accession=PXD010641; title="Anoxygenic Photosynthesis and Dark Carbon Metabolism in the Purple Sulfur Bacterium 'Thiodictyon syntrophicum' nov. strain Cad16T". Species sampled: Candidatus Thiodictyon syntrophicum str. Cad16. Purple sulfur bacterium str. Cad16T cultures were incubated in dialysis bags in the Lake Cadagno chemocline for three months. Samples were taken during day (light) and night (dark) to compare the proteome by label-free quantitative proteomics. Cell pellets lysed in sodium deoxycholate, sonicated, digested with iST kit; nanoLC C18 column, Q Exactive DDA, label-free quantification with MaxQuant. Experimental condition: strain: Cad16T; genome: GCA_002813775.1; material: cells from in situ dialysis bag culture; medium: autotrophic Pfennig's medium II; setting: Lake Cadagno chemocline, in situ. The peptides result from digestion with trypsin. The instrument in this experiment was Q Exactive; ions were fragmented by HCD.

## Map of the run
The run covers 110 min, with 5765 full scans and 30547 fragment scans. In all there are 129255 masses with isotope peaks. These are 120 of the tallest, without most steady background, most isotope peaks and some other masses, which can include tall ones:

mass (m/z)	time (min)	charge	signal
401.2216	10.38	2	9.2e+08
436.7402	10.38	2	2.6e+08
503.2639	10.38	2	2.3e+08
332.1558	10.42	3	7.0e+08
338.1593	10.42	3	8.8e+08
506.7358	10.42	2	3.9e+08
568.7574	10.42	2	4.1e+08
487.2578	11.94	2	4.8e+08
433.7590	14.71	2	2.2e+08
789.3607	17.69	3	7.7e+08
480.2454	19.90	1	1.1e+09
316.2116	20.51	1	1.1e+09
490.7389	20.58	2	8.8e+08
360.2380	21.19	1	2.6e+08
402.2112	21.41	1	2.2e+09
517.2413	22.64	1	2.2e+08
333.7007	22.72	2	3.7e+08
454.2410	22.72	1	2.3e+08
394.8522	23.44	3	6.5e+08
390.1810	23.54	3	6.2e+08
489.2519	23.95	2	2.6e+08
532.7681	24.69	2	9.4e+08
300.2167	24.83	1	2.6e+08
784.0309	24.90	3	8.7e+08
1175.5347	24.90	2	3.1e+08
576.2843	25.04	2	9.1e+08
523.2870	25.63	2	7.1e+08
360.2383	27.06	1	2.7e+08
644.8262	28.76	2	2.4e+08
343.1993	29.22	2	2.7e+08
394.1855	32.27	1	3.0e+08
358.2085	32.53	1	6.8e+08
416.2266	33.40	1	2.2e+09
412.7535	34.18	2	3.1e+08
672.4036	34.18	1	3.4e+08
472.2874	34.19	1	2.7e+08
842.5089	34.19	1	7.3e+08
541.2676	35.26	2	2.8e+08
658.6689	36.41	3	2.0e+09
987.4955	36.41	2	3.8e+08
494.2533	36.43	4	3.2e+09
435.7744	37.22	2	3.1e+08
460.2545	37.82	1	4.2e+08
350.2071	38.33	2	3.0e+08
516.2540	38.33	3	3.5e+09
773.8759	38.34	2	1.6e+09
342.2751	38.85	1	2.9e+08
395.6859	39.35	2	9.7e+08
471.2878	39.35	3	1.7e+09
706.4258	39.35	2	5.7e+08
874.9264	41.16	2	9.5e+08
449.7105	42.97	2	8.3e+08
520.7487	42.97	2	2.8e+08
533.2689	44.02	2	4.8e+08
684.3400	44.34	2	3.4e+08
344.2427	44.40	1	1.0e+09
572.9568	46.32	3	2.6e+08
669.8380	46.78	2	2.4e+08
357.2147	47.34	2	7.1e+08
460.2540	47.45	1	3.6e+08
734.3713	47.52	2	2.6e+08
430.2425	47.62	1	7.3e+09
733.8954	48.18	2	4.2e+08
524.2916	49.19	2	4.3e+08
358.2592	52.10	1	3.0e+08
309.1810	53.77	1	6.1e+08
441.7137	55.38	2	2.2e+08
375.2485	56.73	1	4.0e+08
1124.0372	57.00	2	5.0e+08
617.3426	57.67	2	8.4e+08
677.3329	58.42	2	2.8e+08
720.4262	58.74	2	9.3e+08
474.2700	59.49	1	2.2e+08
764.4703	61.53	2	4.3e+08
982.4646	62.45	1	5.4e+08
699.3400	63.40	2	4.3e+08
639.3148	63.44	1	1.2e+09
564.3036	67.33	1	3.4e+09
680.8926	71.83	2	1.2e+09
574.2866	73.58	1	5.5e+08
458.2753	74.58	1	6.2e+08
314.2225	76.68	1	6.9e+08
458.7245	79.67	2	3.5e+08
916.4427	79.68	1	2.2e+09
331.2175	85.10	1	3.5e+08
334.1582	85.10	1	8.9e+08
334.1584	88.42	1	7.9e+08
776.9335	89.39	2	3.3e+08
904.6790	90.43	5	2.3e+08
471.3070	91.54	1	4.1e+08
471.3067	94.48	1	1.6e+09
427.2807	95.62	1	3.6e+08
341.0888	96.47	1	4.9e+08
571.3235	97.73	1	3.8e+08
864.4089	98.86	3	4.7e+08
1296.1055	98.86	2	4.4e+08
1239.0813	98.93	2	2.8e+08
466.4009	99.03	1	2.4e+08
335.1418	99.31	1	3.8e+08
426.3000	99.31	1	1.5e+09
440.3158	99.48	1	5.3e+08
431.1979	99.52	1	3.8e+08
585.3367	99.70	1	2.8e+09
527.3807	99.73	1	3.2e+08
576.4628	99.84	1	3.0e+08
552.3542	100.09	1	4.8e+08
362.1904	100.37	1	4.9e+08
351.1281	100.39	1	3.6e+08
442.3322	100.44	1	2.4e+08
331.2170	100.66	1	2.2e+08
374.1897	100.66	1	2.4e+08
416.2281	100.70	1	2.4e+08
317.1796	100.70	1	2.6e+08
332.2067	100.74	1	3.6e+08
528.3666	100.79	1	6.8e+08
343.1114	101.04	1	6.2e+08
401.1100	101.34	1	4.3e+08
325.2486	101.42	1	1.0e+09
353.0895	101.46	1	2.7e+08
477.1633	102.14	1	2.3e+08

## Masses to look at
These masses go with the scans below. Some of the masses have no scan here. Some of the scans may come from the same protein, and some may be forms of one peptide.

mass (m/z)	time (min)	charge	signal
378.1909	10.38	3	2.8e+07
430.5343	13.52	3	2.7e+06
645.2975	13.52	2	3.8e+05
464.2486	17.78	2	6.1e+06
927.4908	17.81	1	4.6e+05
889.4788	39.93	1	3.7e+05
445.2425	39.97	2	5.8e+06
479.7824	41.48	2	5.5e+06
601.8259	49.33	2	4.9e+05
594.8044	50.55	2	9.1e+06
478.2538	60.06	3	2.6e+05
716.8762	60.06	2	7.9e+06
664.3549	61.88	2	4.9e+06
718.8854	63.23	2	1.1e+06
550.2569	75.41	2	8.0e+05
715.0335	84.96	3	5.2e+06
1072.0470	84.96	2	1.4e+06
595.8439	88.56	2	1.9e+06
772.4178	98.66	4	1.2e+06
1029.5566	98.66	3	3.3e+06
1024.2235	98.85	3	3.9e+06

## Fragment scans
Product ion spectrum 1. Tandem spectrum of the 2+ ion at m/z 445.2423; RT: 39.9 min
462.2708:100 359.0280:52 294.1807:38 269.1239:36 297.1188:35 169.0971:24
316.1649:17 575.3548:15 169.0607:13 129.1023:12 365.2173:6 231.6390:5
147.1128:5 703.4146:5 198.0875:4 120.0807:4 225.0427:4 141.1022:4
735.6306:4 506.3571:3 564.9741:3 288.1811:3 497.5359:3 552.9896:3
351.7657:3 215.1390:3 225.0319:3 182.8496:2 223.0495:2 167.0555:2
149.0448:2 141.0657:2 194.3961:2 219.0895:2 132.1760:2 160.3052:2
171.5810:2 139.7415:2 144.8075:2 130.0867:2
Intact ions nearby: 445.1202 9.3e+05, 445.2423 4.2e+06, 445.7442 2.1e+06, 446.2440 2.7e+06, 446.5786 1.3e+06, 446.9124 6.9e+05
Call: EGGALPAFK - high, 99%
From: peptidylprolyl isomerase (THSYN_28850, A0A2K8UG46, Candidatus Thiodictyon)
Peak identities: 120.08 = Imm-F, 129.10 = y1-H2O, 130.09 = y1-NH3, 141.10 = internal-PA-CO, 147.11 = y1, 169.06 = b2-H2O, 169.10 = internal-PA, 231.64 = y4++, 288.18 = y5++, 294.18 = y2, 297.12 = b4-H2O, 316.16 = internal-PAF, 365.22 = y3, 462.27 = y4, 575.35 = y5, 703.41 = y7

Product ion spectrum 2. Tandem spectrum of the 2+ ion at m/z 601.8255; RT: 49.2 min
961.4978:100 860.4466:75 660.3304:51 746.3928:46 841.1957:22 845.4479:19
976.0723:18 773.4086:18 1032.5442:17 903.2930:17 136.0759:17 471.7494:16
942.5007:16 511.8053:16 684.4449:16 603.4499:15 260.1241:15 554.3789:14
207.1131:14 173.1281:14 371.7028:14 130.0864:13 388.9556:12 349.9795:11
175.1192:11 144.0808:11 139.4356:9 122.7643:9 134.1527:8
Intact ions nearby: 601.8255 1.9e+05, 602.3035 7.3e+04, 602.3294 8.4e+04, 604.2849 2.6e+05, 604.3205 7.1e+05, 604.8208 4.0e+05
Call: AGITSLEEINR - fairly high, 85%; or GAITSFARHSR - very low, 5%
More than one sequence is compatible with the scan.
From: Type IV-A pilus assembly ATPase PilB (THSYN_27915, A0A2K8UFQ6, Candidatus Thiodictyon)
Peak identities for the leading candidate: 175.12 = y1, 660.33 = y5, 773.41 = y6, 860.45 = y7, 961.50 = y8

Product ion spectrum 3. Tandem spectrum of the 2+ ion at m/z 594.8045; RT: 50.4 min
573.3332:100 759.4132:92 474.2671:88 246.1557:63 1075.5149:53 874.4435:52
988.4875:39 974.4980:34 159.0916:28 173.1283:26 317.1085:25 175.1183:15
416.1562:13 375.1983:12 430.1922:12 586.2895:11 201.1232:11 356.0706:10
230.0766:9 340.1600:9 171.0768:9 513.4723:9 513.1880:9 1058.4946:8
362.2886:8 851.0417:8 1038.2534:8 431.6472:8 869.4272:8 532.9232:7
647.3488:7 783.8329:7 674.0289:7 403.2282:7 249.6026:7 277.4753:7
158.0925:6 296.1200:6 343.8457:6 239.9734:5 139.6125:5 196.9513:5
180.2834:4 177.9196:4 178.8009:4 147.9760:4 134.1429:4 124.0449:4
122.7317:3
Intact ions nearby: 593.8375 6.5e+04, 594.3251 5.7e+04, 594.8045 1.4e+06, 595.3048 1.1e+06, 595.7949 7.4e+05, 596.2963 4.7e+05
Call: LSNDWVVEAR - high, 99%
From: peptidylprolyl isomerase (THSYN_28850, A0A2K8UG46, Candidatus Thiodictyon)
Peak identities: 158.09 = y1-NH3, 159.09 = Imm-W, 173.13 = a2, 175.12 = y1, 201.12 = b2, 230.08 = internal-ND, 246.16 = y2, 317.11 = internal-SND, 375.20 = y3, 416.16 = internal-NDW, 430.19 = b4, 474.27 = y4, 573.33 = y5, 586.29 = precursor-NH3++, 759.41 = y6, 874.44 = y7, 988.49 = y8, 1058.49 = y9-NH3, 1075.51 = y9

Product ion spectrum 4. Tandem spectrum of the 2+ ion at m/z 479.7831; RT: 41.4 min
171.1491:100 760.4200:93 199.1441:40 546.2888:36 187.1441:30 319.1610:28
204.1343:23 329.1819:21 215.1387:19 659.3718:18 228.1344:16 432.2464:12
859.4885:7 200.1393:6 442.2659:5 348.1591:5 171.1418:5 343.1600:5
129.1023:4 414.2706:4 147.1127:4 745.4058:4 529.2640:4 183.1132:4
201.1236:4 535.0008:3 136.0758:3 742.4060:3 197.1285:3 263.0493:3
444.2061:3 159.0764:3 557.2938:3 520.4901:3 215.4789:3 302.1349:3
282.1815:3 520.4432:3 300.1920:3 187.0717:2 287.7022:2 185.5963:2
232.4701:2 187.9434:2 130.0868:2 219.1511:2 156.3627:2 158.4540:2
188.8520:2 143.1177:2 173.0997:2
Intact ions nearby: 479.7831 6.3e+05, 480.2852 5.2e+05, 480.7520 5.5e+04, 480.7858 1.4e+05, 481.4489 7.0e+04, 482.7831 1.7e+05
Call: VVTLNIDGK - high, 99%
From: NADH-quinone oxidoreductase subunit G (THSYN_09515, A0A2K8U6K2, Candidatus Thiodictyon)
Peak identities: 129.10 = y1-H2O, 130.09 = y1-NH3, 147.11 = y1, 171.15 = a2, 183.11 = internal-VT-H2O, 187.14 = internal-TL-CO, 197.13 = internal-TL-H2O, 199.14 = b2, 200.14 = internal-LN-CO, 201.12 = internal-VT, 204.13 = y2, 215.14 = internal-TL, 228.13 = internal-LN, 282.18 = b3-H2O, 300.19 = b3, 302.13 = y3-NH3, 319.16 = y3, 329.18 = internal-TLN, 343.16 = internal-NID, 432.25 = y4, 442.27 = internal-TLNI, 529.26 = y5-NH3, 546.29 = y5, 659.37 = y6, 742.41 = y7-H2O, 760.42 = y7, 859.49 = y8

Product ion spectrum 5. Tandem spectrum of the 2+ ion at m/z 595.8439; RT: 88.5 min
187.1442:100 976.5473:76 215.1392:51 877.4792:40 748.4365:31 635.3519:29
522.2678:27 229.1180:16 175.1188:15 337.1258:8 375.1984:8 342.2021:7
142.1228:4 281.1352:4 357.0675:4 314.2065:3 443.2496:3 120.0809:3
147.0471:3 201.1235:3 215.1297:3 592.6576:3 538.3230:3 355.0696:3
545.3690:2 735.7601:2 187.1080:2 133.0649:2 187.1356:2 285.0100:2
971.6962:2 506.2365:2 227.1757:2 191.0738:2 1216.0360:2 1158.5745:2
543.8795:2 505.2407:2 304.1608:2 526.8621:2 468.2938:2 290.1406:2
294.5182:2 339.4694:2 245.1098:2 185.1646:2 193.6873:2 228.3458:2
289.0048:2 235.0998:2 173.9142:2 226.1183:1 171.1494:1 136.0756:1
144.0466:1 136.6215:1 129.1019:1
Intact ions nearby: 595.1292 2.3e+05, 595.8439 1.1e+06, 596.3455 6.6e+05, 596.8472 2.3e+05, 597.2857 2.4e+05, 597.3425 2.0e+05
Call: TIVELLFAER - high, 99%
From: NADH-quinone oxidoreductase subunit G (THSYN_09515, A0A2K8U6K2, Candidatus Thiodictyon)
Peak identities: 120.08 = Imm-F, 175.12 = y1, 187.14 = a2, 201.12 = internal-VE-CO, 215.14 = b2, 227.18 = internal-LL, 229.12 = internal-VE, 304.16 = y2, 314.21 = b3, 342.20 = internal-IVE, 375.20 = y3, 443.25 = b4, 505.24 = y4-NH3, 522.27 = y4, 538.32 = b5-H2O, 635.35 = y5, 748.44 = y6, 877.48 = y7, 976.55 = y8

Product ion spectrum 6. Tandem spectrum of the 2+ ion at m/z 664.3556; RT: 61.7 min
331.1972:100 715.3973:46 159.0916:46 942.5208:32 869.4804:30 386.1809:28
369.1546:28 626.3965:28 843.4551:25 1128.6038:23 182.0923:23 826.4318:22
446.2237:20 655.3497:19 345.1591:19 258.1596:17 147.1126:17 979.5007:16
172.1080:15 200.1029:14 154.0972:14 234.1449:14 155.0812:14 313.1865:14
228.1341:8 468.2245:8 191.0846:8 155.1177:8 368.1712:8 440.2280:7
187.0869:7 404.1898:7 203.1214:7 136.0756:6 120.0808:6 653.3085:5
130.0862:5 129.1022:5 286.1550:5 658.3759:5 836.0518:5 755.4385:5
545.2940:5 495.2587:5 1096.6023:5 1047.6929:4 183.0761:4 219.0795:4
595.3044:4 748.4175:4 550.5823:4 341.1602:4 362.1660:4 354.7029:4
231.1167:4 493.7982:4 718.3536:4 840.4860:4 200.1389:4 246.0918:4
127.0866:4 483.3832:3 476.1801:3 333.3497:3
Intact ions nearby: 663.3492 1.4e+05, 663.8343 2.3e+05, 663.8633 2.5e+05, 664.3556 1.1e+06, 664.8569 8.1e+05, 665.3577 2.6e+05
Call: QAWVQGLVDPSK - high, 99%
From: peptidylprolyl isomerase (THSYN_28850, A0A2K8UG46, Candidatus Thiodictyon)
Peak identities: 129.10 = y1-H2O, 130.09 = y1-NH3, 147.11 = y1, 159.09 = Imm-W, 172.11 = a2, 182.09 = b2-H2O, 183.08 = b2-NH3, 200.10 = b2, 200.14 = internal-VQ-CO, 228.13 = internal-VQ, 234.14 = y2, 258.16 = internal-WV-CO, 286.16 = internal-WV, 313.19 = y3-H2O, 331.20 = y3, 368.17 = b3-H2O, 369.15 = b3-NH3, 386.18 = b3, 446.22 = y4, 468.22 = b4-NH3, 545.29 = y5, 653.31 = b6-NH3, 655.35 = precursor-H2O++, 658.38 = y6, 715.40 = y7, 826.43 = y8-NH3, 843.46 = y8, 942.52 = y9, 979.50 = b9-H2O, 1128.60 = y10

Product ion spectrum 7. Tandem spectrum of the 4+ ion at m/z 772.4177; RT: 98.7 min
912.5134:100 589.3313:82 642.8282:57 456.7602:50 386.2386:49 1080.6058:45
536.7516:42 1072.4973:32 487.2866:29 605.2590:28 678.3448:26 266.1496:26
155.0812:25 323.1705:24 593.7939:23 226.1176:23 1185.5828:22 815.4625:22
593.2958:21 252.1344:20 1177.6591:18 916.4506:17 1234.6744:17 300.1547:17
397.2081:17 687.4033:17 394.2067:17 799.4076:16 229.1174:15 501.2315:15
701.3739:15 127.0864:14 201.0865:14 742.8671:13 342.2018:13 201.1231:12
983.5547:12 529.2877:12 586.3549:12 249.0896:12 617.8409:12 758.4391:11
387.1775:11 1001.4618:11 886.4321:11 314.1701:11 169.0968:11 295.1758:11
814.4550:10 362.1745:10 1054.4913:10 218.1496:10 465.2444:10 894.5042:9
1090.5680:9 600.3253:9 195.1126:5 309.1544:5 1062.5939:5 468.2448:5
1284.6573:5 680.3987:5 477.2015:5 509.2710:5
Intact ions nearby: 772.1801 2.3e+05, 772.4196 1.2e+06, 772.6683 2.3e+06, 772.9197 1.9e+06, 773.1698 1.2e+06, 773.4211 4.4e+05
Call: M(+15.99)TIDQPALDALVAEIIAAGPPAPGATVTPAAK - high, 99%
From: peptidylprolyl isomerase (THSYN_28850, A0A2K8UG46, Candidatus Thiodictyon)
Peak identities: 127.09 = internal-GP-CO, 155.08 = internal-GP, 169.10 = internal-PA, 195.11 = internal-PP, 201.09 = internal-AE, 201.12 = y2-NH3, 218.15 = y2, 226.12 = internal-QP, 229.12 = internal-ID, 249.09 = b2, 252.13 = internal-GPP, 266.15 = internal-PPA, 300.15 = internal-ALD, 314.17 = internal-AEI, 323.17 = internal-AGPP, 362.17 = b3, 386.24 = y4, 394.21 = internal-PAPGA, 397.21 = internal-PALD, 456.76 = y10++, 468.24 = internal-PALDA, 477.20 = b4, 487.29 = y5, 586.35 = y6, 589.33 = y13++, 605.26 = b5, 617.84 = y14++, 687.40 = y7, 758.44 = y8, 815.46 = y9, 886.43 = b8, 894.50 = y10-H2O, 912.51 = y10, 983.55 = y11, 1001.46 = b9, 1054.49 = b10-H2O, 1062.59 = y12-H2O, 1072.50 = b10, 1080.61 = y12, 1177.66 = y13, 1185.58 = b11, 1234.67 = y14, 1284.66 = b12

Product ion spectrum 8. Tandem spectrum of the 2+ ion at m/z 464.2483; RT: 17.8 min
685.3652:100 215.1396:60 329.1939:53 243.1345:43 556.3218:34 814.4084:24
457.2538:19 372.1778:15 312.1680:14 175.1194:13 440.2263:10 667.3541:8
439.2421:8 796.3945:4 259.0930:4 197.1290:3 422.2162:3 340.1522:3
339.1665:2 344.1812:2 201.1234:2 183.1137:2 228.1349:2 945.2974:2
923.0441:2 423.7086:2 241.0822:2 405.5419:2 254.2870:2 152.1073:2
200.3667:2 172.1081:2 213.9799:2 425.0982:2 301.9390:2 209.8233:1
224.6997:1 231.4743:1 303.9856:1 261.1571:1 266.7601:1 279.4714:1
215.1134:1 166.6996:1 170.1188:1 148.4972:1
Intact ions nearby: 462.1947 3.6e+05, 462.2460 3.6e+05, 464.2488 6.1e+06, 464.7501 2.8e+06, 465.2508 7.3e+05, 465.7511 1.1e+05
Call: LEEVQPGR - high, 99%
From: peptidylprolyl isomerase (THSYN_28850, A0A2K8UG46, Candidatus Thiodictyon)
Peak identities: 175.12 = y1, 215.11 = y2-NH3, 215.14 = a2, 228.13 = internal-VQ, 241.08 = internal-EE-H2O, 243.13 = b2, 259.09 = internal-EE, 312.17 = y3-NH3, 329.19 = y3, 344.18 = a3, 372.18 = b3, 439.24 = y4-H2O, 440.23 = y4-NH3, 457.25 = y4, 556.32 = y5, 667.35 = y6-H2O, 685.37 = y6, 796.39 = y7-H2O, 814.41 = y7

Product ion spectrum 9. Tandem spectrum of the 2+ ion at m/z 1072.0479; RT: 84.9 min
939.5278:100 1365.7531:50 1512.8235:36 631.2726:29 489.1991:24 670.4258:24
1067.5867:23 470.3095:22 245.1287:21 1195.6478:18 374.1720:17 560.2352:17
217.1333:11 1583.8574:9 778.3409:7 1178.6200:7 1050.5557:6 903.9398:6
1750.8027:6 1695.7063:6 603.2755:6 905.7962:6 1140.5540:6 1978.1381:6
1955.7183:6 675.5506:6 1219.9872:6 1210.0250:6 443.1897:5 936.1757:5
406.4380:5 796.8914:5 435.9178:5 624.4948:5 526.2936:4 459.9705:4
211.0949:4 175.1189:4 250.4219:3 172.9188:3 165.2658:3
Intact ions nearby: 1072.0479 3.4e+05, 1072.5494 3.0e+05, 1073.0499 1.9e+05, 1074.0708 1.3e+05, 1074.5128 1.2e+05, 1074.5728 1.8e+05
Call: PFEDAAFGLQQPGDLSPVVR - high, 99%
From: peptidylprolyl isomerase (THSYN_28850, A0A2K8UG46, Candidatus Thiodictyon)
Peak identities: 175.12 = y1, 217.13 = a2, 245.13 = b2, 374.17 = b3, 470.31 = y4, 489.20 = b4, 560.24 = b5, 603.28 = a6, 631.27 = b6, 670.43 = y6, 778.34 = b7, 939.53 = y9, 1050.56 = y10-NH3, 1067.59 = y10, 1178.62 = y11-NH3, 1195.65 = y11, 1365.75 = y13, 1512.82 = y14, 1583.86 = y15

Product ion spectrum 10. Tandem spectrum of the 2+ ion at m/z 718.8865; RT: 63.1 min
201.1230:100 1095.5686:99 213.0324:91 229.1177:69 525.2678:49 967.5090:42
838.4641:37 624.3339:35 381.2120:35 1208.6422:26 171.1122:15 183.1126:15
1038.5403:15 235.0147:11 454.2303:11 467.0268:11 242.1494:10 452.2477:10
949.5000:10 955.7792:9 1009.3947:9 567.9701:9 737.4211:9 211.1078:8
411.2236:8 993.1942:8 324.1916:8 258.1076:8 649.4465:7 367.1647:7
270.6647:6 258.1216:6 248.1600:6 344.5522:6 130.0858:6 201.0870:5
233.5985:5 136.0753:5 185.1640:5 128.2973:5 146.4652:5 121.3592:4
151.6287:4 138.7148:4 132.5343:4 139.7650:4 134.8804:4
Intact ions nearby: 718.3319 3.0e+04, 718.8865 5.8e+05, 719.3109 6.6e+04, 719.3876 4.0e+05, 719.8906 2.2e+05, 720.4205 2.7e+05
Call: EVIGAETLVNYTK - high, 99%
From: S49 family peptidase (THSYN_22355, A0A2K8UD28, Candidatus Thiodictyon)
Peak identities: 130.09 = y1-NH3, 136.08 = Imm-Y, 171.11 = internal-IG, 201.09 = internal-AE, 201.12 = a2, 211.11 = b2-H2O, 229.12 = b2, 242.15 = internal-IGA, 248.16 = y2, 258.11 = internal-GAE, 324.19 = b3-H2O, 381.21 = b4-H2O, 411.22 = y3, 452.25 = b5-H2O, 525.27 = y4, 624.33 = y5, 737.42 = y6, 838.46 = y7, 949.50 = y8-H2O, 967.51 = y8, 1038.54 = y9, 1095.57 = y10, 1208.64 = y11

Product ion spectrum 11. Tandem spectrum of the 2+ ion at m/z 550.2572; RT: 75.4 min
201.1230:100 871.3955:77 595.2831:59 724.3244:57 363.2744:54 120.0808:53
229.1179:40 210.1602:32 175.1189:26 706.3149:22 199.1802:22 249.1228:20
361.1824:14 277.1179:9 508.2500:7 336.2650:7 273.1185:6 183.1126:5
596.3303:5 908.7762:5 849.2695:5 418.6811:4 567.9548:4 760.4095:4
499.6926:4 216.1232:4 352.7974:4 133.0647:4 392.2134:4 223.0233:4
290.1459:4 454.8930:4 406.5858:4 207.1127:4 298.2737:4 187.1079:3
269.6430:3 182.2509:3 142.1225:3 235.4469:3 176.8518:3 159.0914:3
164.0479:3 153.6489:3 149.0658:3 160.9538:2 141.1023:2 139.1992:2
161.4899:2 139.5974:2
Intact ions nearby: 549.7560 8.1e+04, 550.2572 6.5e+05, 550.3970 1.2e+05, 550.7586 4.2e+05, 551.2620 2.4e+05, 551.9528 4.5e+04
Call: DLFESFADR - high, 99%
From: S49 family peptidase (THSYN_22355, A0A2K8UD28, Candidatus Thiodictyon)
Peak identities: 120.08 = Imm-F, 175.12 = y1, 201.12 = a2, 229.12 = b2, 249.12 = internal-FE-CO, 273.12 = y2-NH3, 277.12 = internal-FE, 290.15 = y2, 361.18 = y3, 508.25 = y4, 595.28 = y5, 706.31 = y6-H2O, 724.32 = y6, 871.40 = y7

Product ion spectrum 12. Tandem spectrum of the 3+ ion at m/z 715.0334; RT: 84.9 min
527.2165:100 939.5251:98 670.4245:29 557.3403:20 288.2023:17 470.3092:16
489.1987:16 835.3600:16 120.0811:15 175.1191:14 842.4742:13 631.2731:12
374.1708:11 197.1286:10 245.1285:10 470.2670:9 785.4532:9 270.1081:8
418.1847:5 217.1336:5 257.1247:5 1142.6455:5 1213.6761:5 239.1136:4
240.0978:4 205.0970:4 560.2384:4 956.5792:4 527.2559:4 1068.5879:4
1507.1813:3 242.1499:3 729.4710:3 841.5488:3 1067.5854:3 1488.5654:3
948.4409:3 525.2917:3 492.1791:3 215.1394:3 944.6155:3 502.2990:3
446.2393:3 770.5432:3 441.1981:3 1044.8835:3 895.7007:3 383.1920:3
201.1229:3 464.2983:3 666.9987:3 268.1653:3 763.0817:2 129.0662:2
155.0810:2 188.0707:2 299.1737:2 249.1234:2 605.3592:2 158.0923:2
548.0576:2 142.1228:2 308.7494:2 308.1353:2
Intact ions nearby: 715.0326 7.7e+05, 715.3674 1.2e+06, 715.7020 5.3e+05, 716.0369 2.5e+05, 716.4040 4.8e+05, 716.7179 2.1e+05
Same neutral mass as scan 9, at another charge and at about the same time. Recurring here: that scan's b4, b5, b6, y1, y4, y6, y9 and y10.
Call: PFEDAAFGLQQPGDLSPVVR - high, 99%
From: peptidylprolyl isomerase (THSYN_28850, A0A2K8UG46, Candidatus Thiodictyon)
Peak identities: 120.08 = Imm-F, 155.08 = internal-PG, 158.09 = y1-NH3, 175.12 = y1, 197.13 = internal-PV, 201.12 = internal-LS, 205.10 = internal-FG, 217.13 = a2, 242.15 = internal-LQ, 245.13 = b2, 257.12 = internal-QQ, 270.11 = internal-PGD, 299.17 = internal-GLQ, 374.17 = b3, 383.19 = internal-PGDL, 446.24 = internal-FGLQ, 470.27 = y9++, 470.31 = y4, 489.20 = b4, 525.29 = y10-H2O++, 557.34 = y5, 560.24 = b5, 631.27 = b6, 670.42 = y6, 785.45 = y7, 835.36 = b8, 842.47 = y8, 939.53 = y9, 948.44 = b9, 1067.59 = y10, 1068.59 = y10 isotope

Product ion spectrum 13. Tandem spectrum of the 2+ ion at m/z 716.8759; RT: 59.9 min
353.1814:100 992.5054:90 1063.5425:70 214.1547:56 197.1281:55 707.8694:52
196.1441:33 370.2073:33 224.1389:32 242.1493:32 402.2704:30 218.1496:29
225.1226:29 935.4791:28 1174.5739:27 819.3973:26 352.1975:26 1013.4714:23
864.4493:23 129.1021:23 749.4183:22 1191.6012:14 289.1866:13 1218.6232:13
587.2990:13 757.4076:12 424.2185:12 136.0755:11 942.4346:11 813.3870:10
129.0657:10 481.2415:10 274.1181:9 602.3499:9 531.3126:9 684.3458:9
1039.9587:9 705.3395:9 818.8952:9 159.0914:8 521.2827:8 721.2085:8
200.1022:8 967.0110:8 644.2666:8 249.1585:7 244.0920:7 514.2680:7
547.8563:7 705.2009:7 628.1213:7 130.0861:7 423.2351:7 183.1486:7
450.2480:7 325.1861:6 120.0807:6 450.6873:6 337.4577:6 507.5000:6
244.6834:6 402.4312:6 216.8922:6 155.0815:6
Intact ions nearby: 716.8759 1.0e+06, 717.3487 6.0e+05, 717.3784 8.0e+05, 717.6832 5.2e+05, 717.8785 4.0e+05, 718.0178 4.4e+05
Call: QLQAGADFAELAAK - high, 99%
From: peptidylprolyl isomerase (THSYN_28850, A0A2K8UG46, Candidatus Thiodictyon)
Peak identities: 120.08 = Imm-F, 129.07 = internal-AG, 129.10 = y1-H2O, 130.09 = y1-NH3, 200.10 = internal-QA, 214.15 = a2, 218.15 = y2, 224.14 = b2-H2O, 225.12 = b2-NH3, 242.15 = b2, 244.09 = internal-GAD, 289.19 = y3, 352.20 = b3-H2O, 353.18 = b3-NH3, 370.21 = b3, 402.27 = y4, 423.24 = b4-H2O, 424.22 = b4-NH3, 481.24 = b5-NH3, 531.31 = y5, 587.30 = y12-H2O++, 602.35 = y6, 707.87 = precursor-H2O++, 749.42 = y7, 813.39 = b8-H2O, 864.45 = y8, 935.48 = y9, 992.51 = y10, 1013.47 = b10-H2O, 1063.54 = y11, 1174.57 = y12-NH3, 1191.60 = y12
Likely co-fragmented peptide: QQEKPPAGVSWEEYAFQR, 3+, precursor 717.35. Ions: 450.25 = y3, 521.28 = y4, 684.35 = y5, 942.43 = y7

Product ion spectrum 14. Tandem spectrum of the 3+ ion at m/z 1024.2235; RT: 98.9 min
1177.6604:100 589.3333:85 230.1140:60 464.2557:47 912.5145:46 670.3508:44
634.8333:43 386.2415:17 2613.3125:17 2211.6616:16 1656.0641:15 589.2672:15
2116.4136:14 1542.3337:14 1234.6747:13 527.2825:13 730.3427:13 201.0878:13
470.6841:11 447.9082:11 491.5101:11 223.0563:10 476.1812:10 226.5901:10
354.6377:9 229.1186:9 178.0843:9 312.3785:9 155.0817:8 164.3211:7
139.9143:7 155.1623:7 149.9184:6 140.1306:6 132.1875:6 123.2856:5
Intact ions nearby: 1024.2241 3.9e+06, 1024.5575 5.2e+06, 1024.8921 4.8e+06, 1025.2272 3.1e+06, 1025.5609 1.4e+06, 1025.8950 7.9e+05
Against scan 7, this peptide measures about 15.99 Da lighter. Recurring here: scan 7's y4, y10, y13, y13++ and y14. Moved by the same mass: scan 7's b5 to 589.27.
Call: MTIDQPALDALVAEIIAAGPPAPGATVTPAAK - low, 60%
From: peptidylprolyl isomerase (THSYN_28850, A0A2K8UG46, Candidatus Thiodictyon), if the peptide is right
Peak identities: 230.11 = internal-GAT, 386.24 = y4, 527.28 = internal-PGATVT, 589.27 = b5, 589.33 = y13++, 912.51 = y10, 1177.66 = y13, 1234.67 = y14

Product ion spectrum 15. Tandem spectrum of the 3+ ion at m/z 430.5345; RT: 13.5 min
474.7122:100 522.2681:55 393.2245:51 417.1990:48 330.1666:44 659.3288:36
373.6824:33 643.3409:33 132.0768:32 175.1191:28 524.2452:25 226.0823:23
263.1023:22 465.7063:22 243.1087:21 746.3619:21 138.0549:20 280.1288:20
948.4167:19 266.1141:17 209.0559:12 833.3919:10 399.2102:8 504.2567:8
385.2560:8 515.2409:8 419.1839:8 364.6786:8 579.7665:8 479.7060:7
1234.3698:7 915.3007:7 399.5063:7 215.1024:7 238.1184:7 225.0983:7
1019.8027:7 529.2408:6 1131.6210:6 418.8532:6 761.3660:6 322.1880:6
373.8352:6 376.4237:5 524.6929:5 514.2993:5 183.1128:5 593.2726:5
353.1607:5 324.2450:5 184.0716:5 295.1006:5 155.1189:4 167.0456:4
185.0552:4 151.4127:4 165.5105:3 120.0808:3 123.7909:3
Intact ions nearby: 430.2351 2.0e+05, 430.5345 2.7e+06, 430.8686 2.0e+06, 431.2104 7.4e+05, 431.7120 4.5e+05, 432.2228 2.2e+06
Call: NQVDSSHEAFR - high, 99%
From: NADH-quinone oxidoreductase subunit G (THSYN_09515, A0A2K8U6K2, Candidatus Thiodictyon)
Peak identities: 120.08 = Imm-F, 175.12 = y1, 215.10 = internal-VD, 225.10 = b2-H2O, 226.08 = b2-NH3, 243.11 = b2, 322.19 = y2, 330.17 = y5++, 364.68 = y6-H2O++, 373.68 = y6++, 393.22 = y3, 417.20 = y7++, 465.71 = y8-H2O++, 474.71 = y8++, 504.26 = y4-H2O, 515.24 = y9-H2O++, 522.27 = y4, 524.25 = y9++, 579.77 = y10-NH3++, 659.33 = y5, 746.36 = y6, 833.39 = y7, 948.42 = y8

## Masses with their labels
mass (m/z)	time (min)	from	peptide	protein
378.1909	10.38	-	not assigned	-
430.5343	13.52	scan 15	NQVDSSHEAFR	NADH-quinone oxidoreductase subunit G (A0A2K8U6K2)
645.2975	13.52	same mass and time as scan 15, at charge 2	NQVDSSHEAFR	NADH-quinone oxidoreductase subunit G (A0A2K8U6K2)
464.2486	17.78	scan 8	LEEVQPGR	peptidylprolyl isomerase (A0A2K8UG46)
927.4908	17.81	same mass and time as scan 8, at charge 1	LEEVQPGR	peptidylprolyl isomerase (A0A2K8UG46)
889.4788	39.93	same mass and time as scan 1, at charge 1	EGGALPAFK	peptidylprolyl isomerase (A0A2K8UG46)
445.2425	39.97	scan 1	EGGALPAFK	peptidylprolyl isomerase (A0A2K8UG46)
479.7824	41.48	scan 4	VVTLNIDGK	NADH-quinone oxidoreductase subunit G (A0A2K8U6K2)
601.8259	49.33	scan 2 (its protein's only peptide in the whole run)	AGITSLEEINR	Type IV-A pilus assembly ATPase PilB (A0A2K8UFQ6) (rests on one peptide)
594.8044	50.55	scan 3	LSNDWVVEAR	peptidylprolyl isomerase (A0A2K8UG46)
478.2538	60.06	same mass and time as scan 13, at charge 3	QLQAGADFAELAAK	peptidylprolyl isomerase (A0A2K8UG46)
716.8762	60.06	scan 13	QLQAGADFAELAAK	peptidylprolyl isomerase (A0A2K8UG46)
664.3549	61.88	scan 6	QAWVQGLVDPSK	peptidylprolyl isomerase (A0A2K8UG46)
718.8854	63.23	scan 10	EVIGAETLVNYTK	S49 family peptidase (A0A2K8UD28)
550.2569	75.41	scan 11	DLFESFADR	S49 family peptidase (A0A2K8UD28)
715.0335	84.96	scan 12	PFEDAAFGLQQPGDLSPVVR	peptidylprolyl isomerase (A0A2K8UG46)
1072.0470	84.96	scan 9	PFEDAAFGLQQPGDLSPVVR	peptidylprolyl isomerase (A0A2K8UG46)
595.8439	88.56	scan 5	TIVELLFAER	NADH-quinone oxidoreductase subunit G (A0A2K8U6K2)
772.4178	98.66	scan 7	M(+15.99)TIDQPALDALVAEIIAAGPPAPGATVTPAAK	peptidylprolyl isomerase (A0A2K8UG46)
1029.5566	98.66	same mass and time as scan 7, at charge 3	M(+15.99)TIDQPALDALVAEIIAAGPPAPGATVTPAAK	peptidylprolyl isomerase (A0A2K8UG46)
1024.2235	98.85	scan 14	MTIDQPALDALVAEIIAAGPPAPGATVTPAAK (uncertain)	peptidylprolyl isomerase (A0A2K8UG46), if the peptide is right

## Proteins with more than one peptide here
- Scans 1, 3, 6, 7, 8, 9, 12 and 13: 7 peptides of peptidylprolyl isomerase (THSYN_28850, A0A2K8UG46, Candidatus Thiodictyon). These scans cover residues 191-204, 214-222, 229-248, 258-265 and 280-333 of its 335 residues. Scan 14 may belong here too.
- Scans 4, 5 and 15: 3 peptides of NADH-quinone oxidoreductase subunit G (THSYN_09515, A0A2K8U6K2, Candidatus Thiodictyon). These scans cover residues 12-20, 96-105 and 141-151 of its 243 residues.
- Scans 10 and 11: 2 peptides of S49 family peptidase (THSYN_22355, A0A2K8UD28, Candidatus Thiodictyon). These scans cover residues 289-301 and 304-312 of its 334 residues.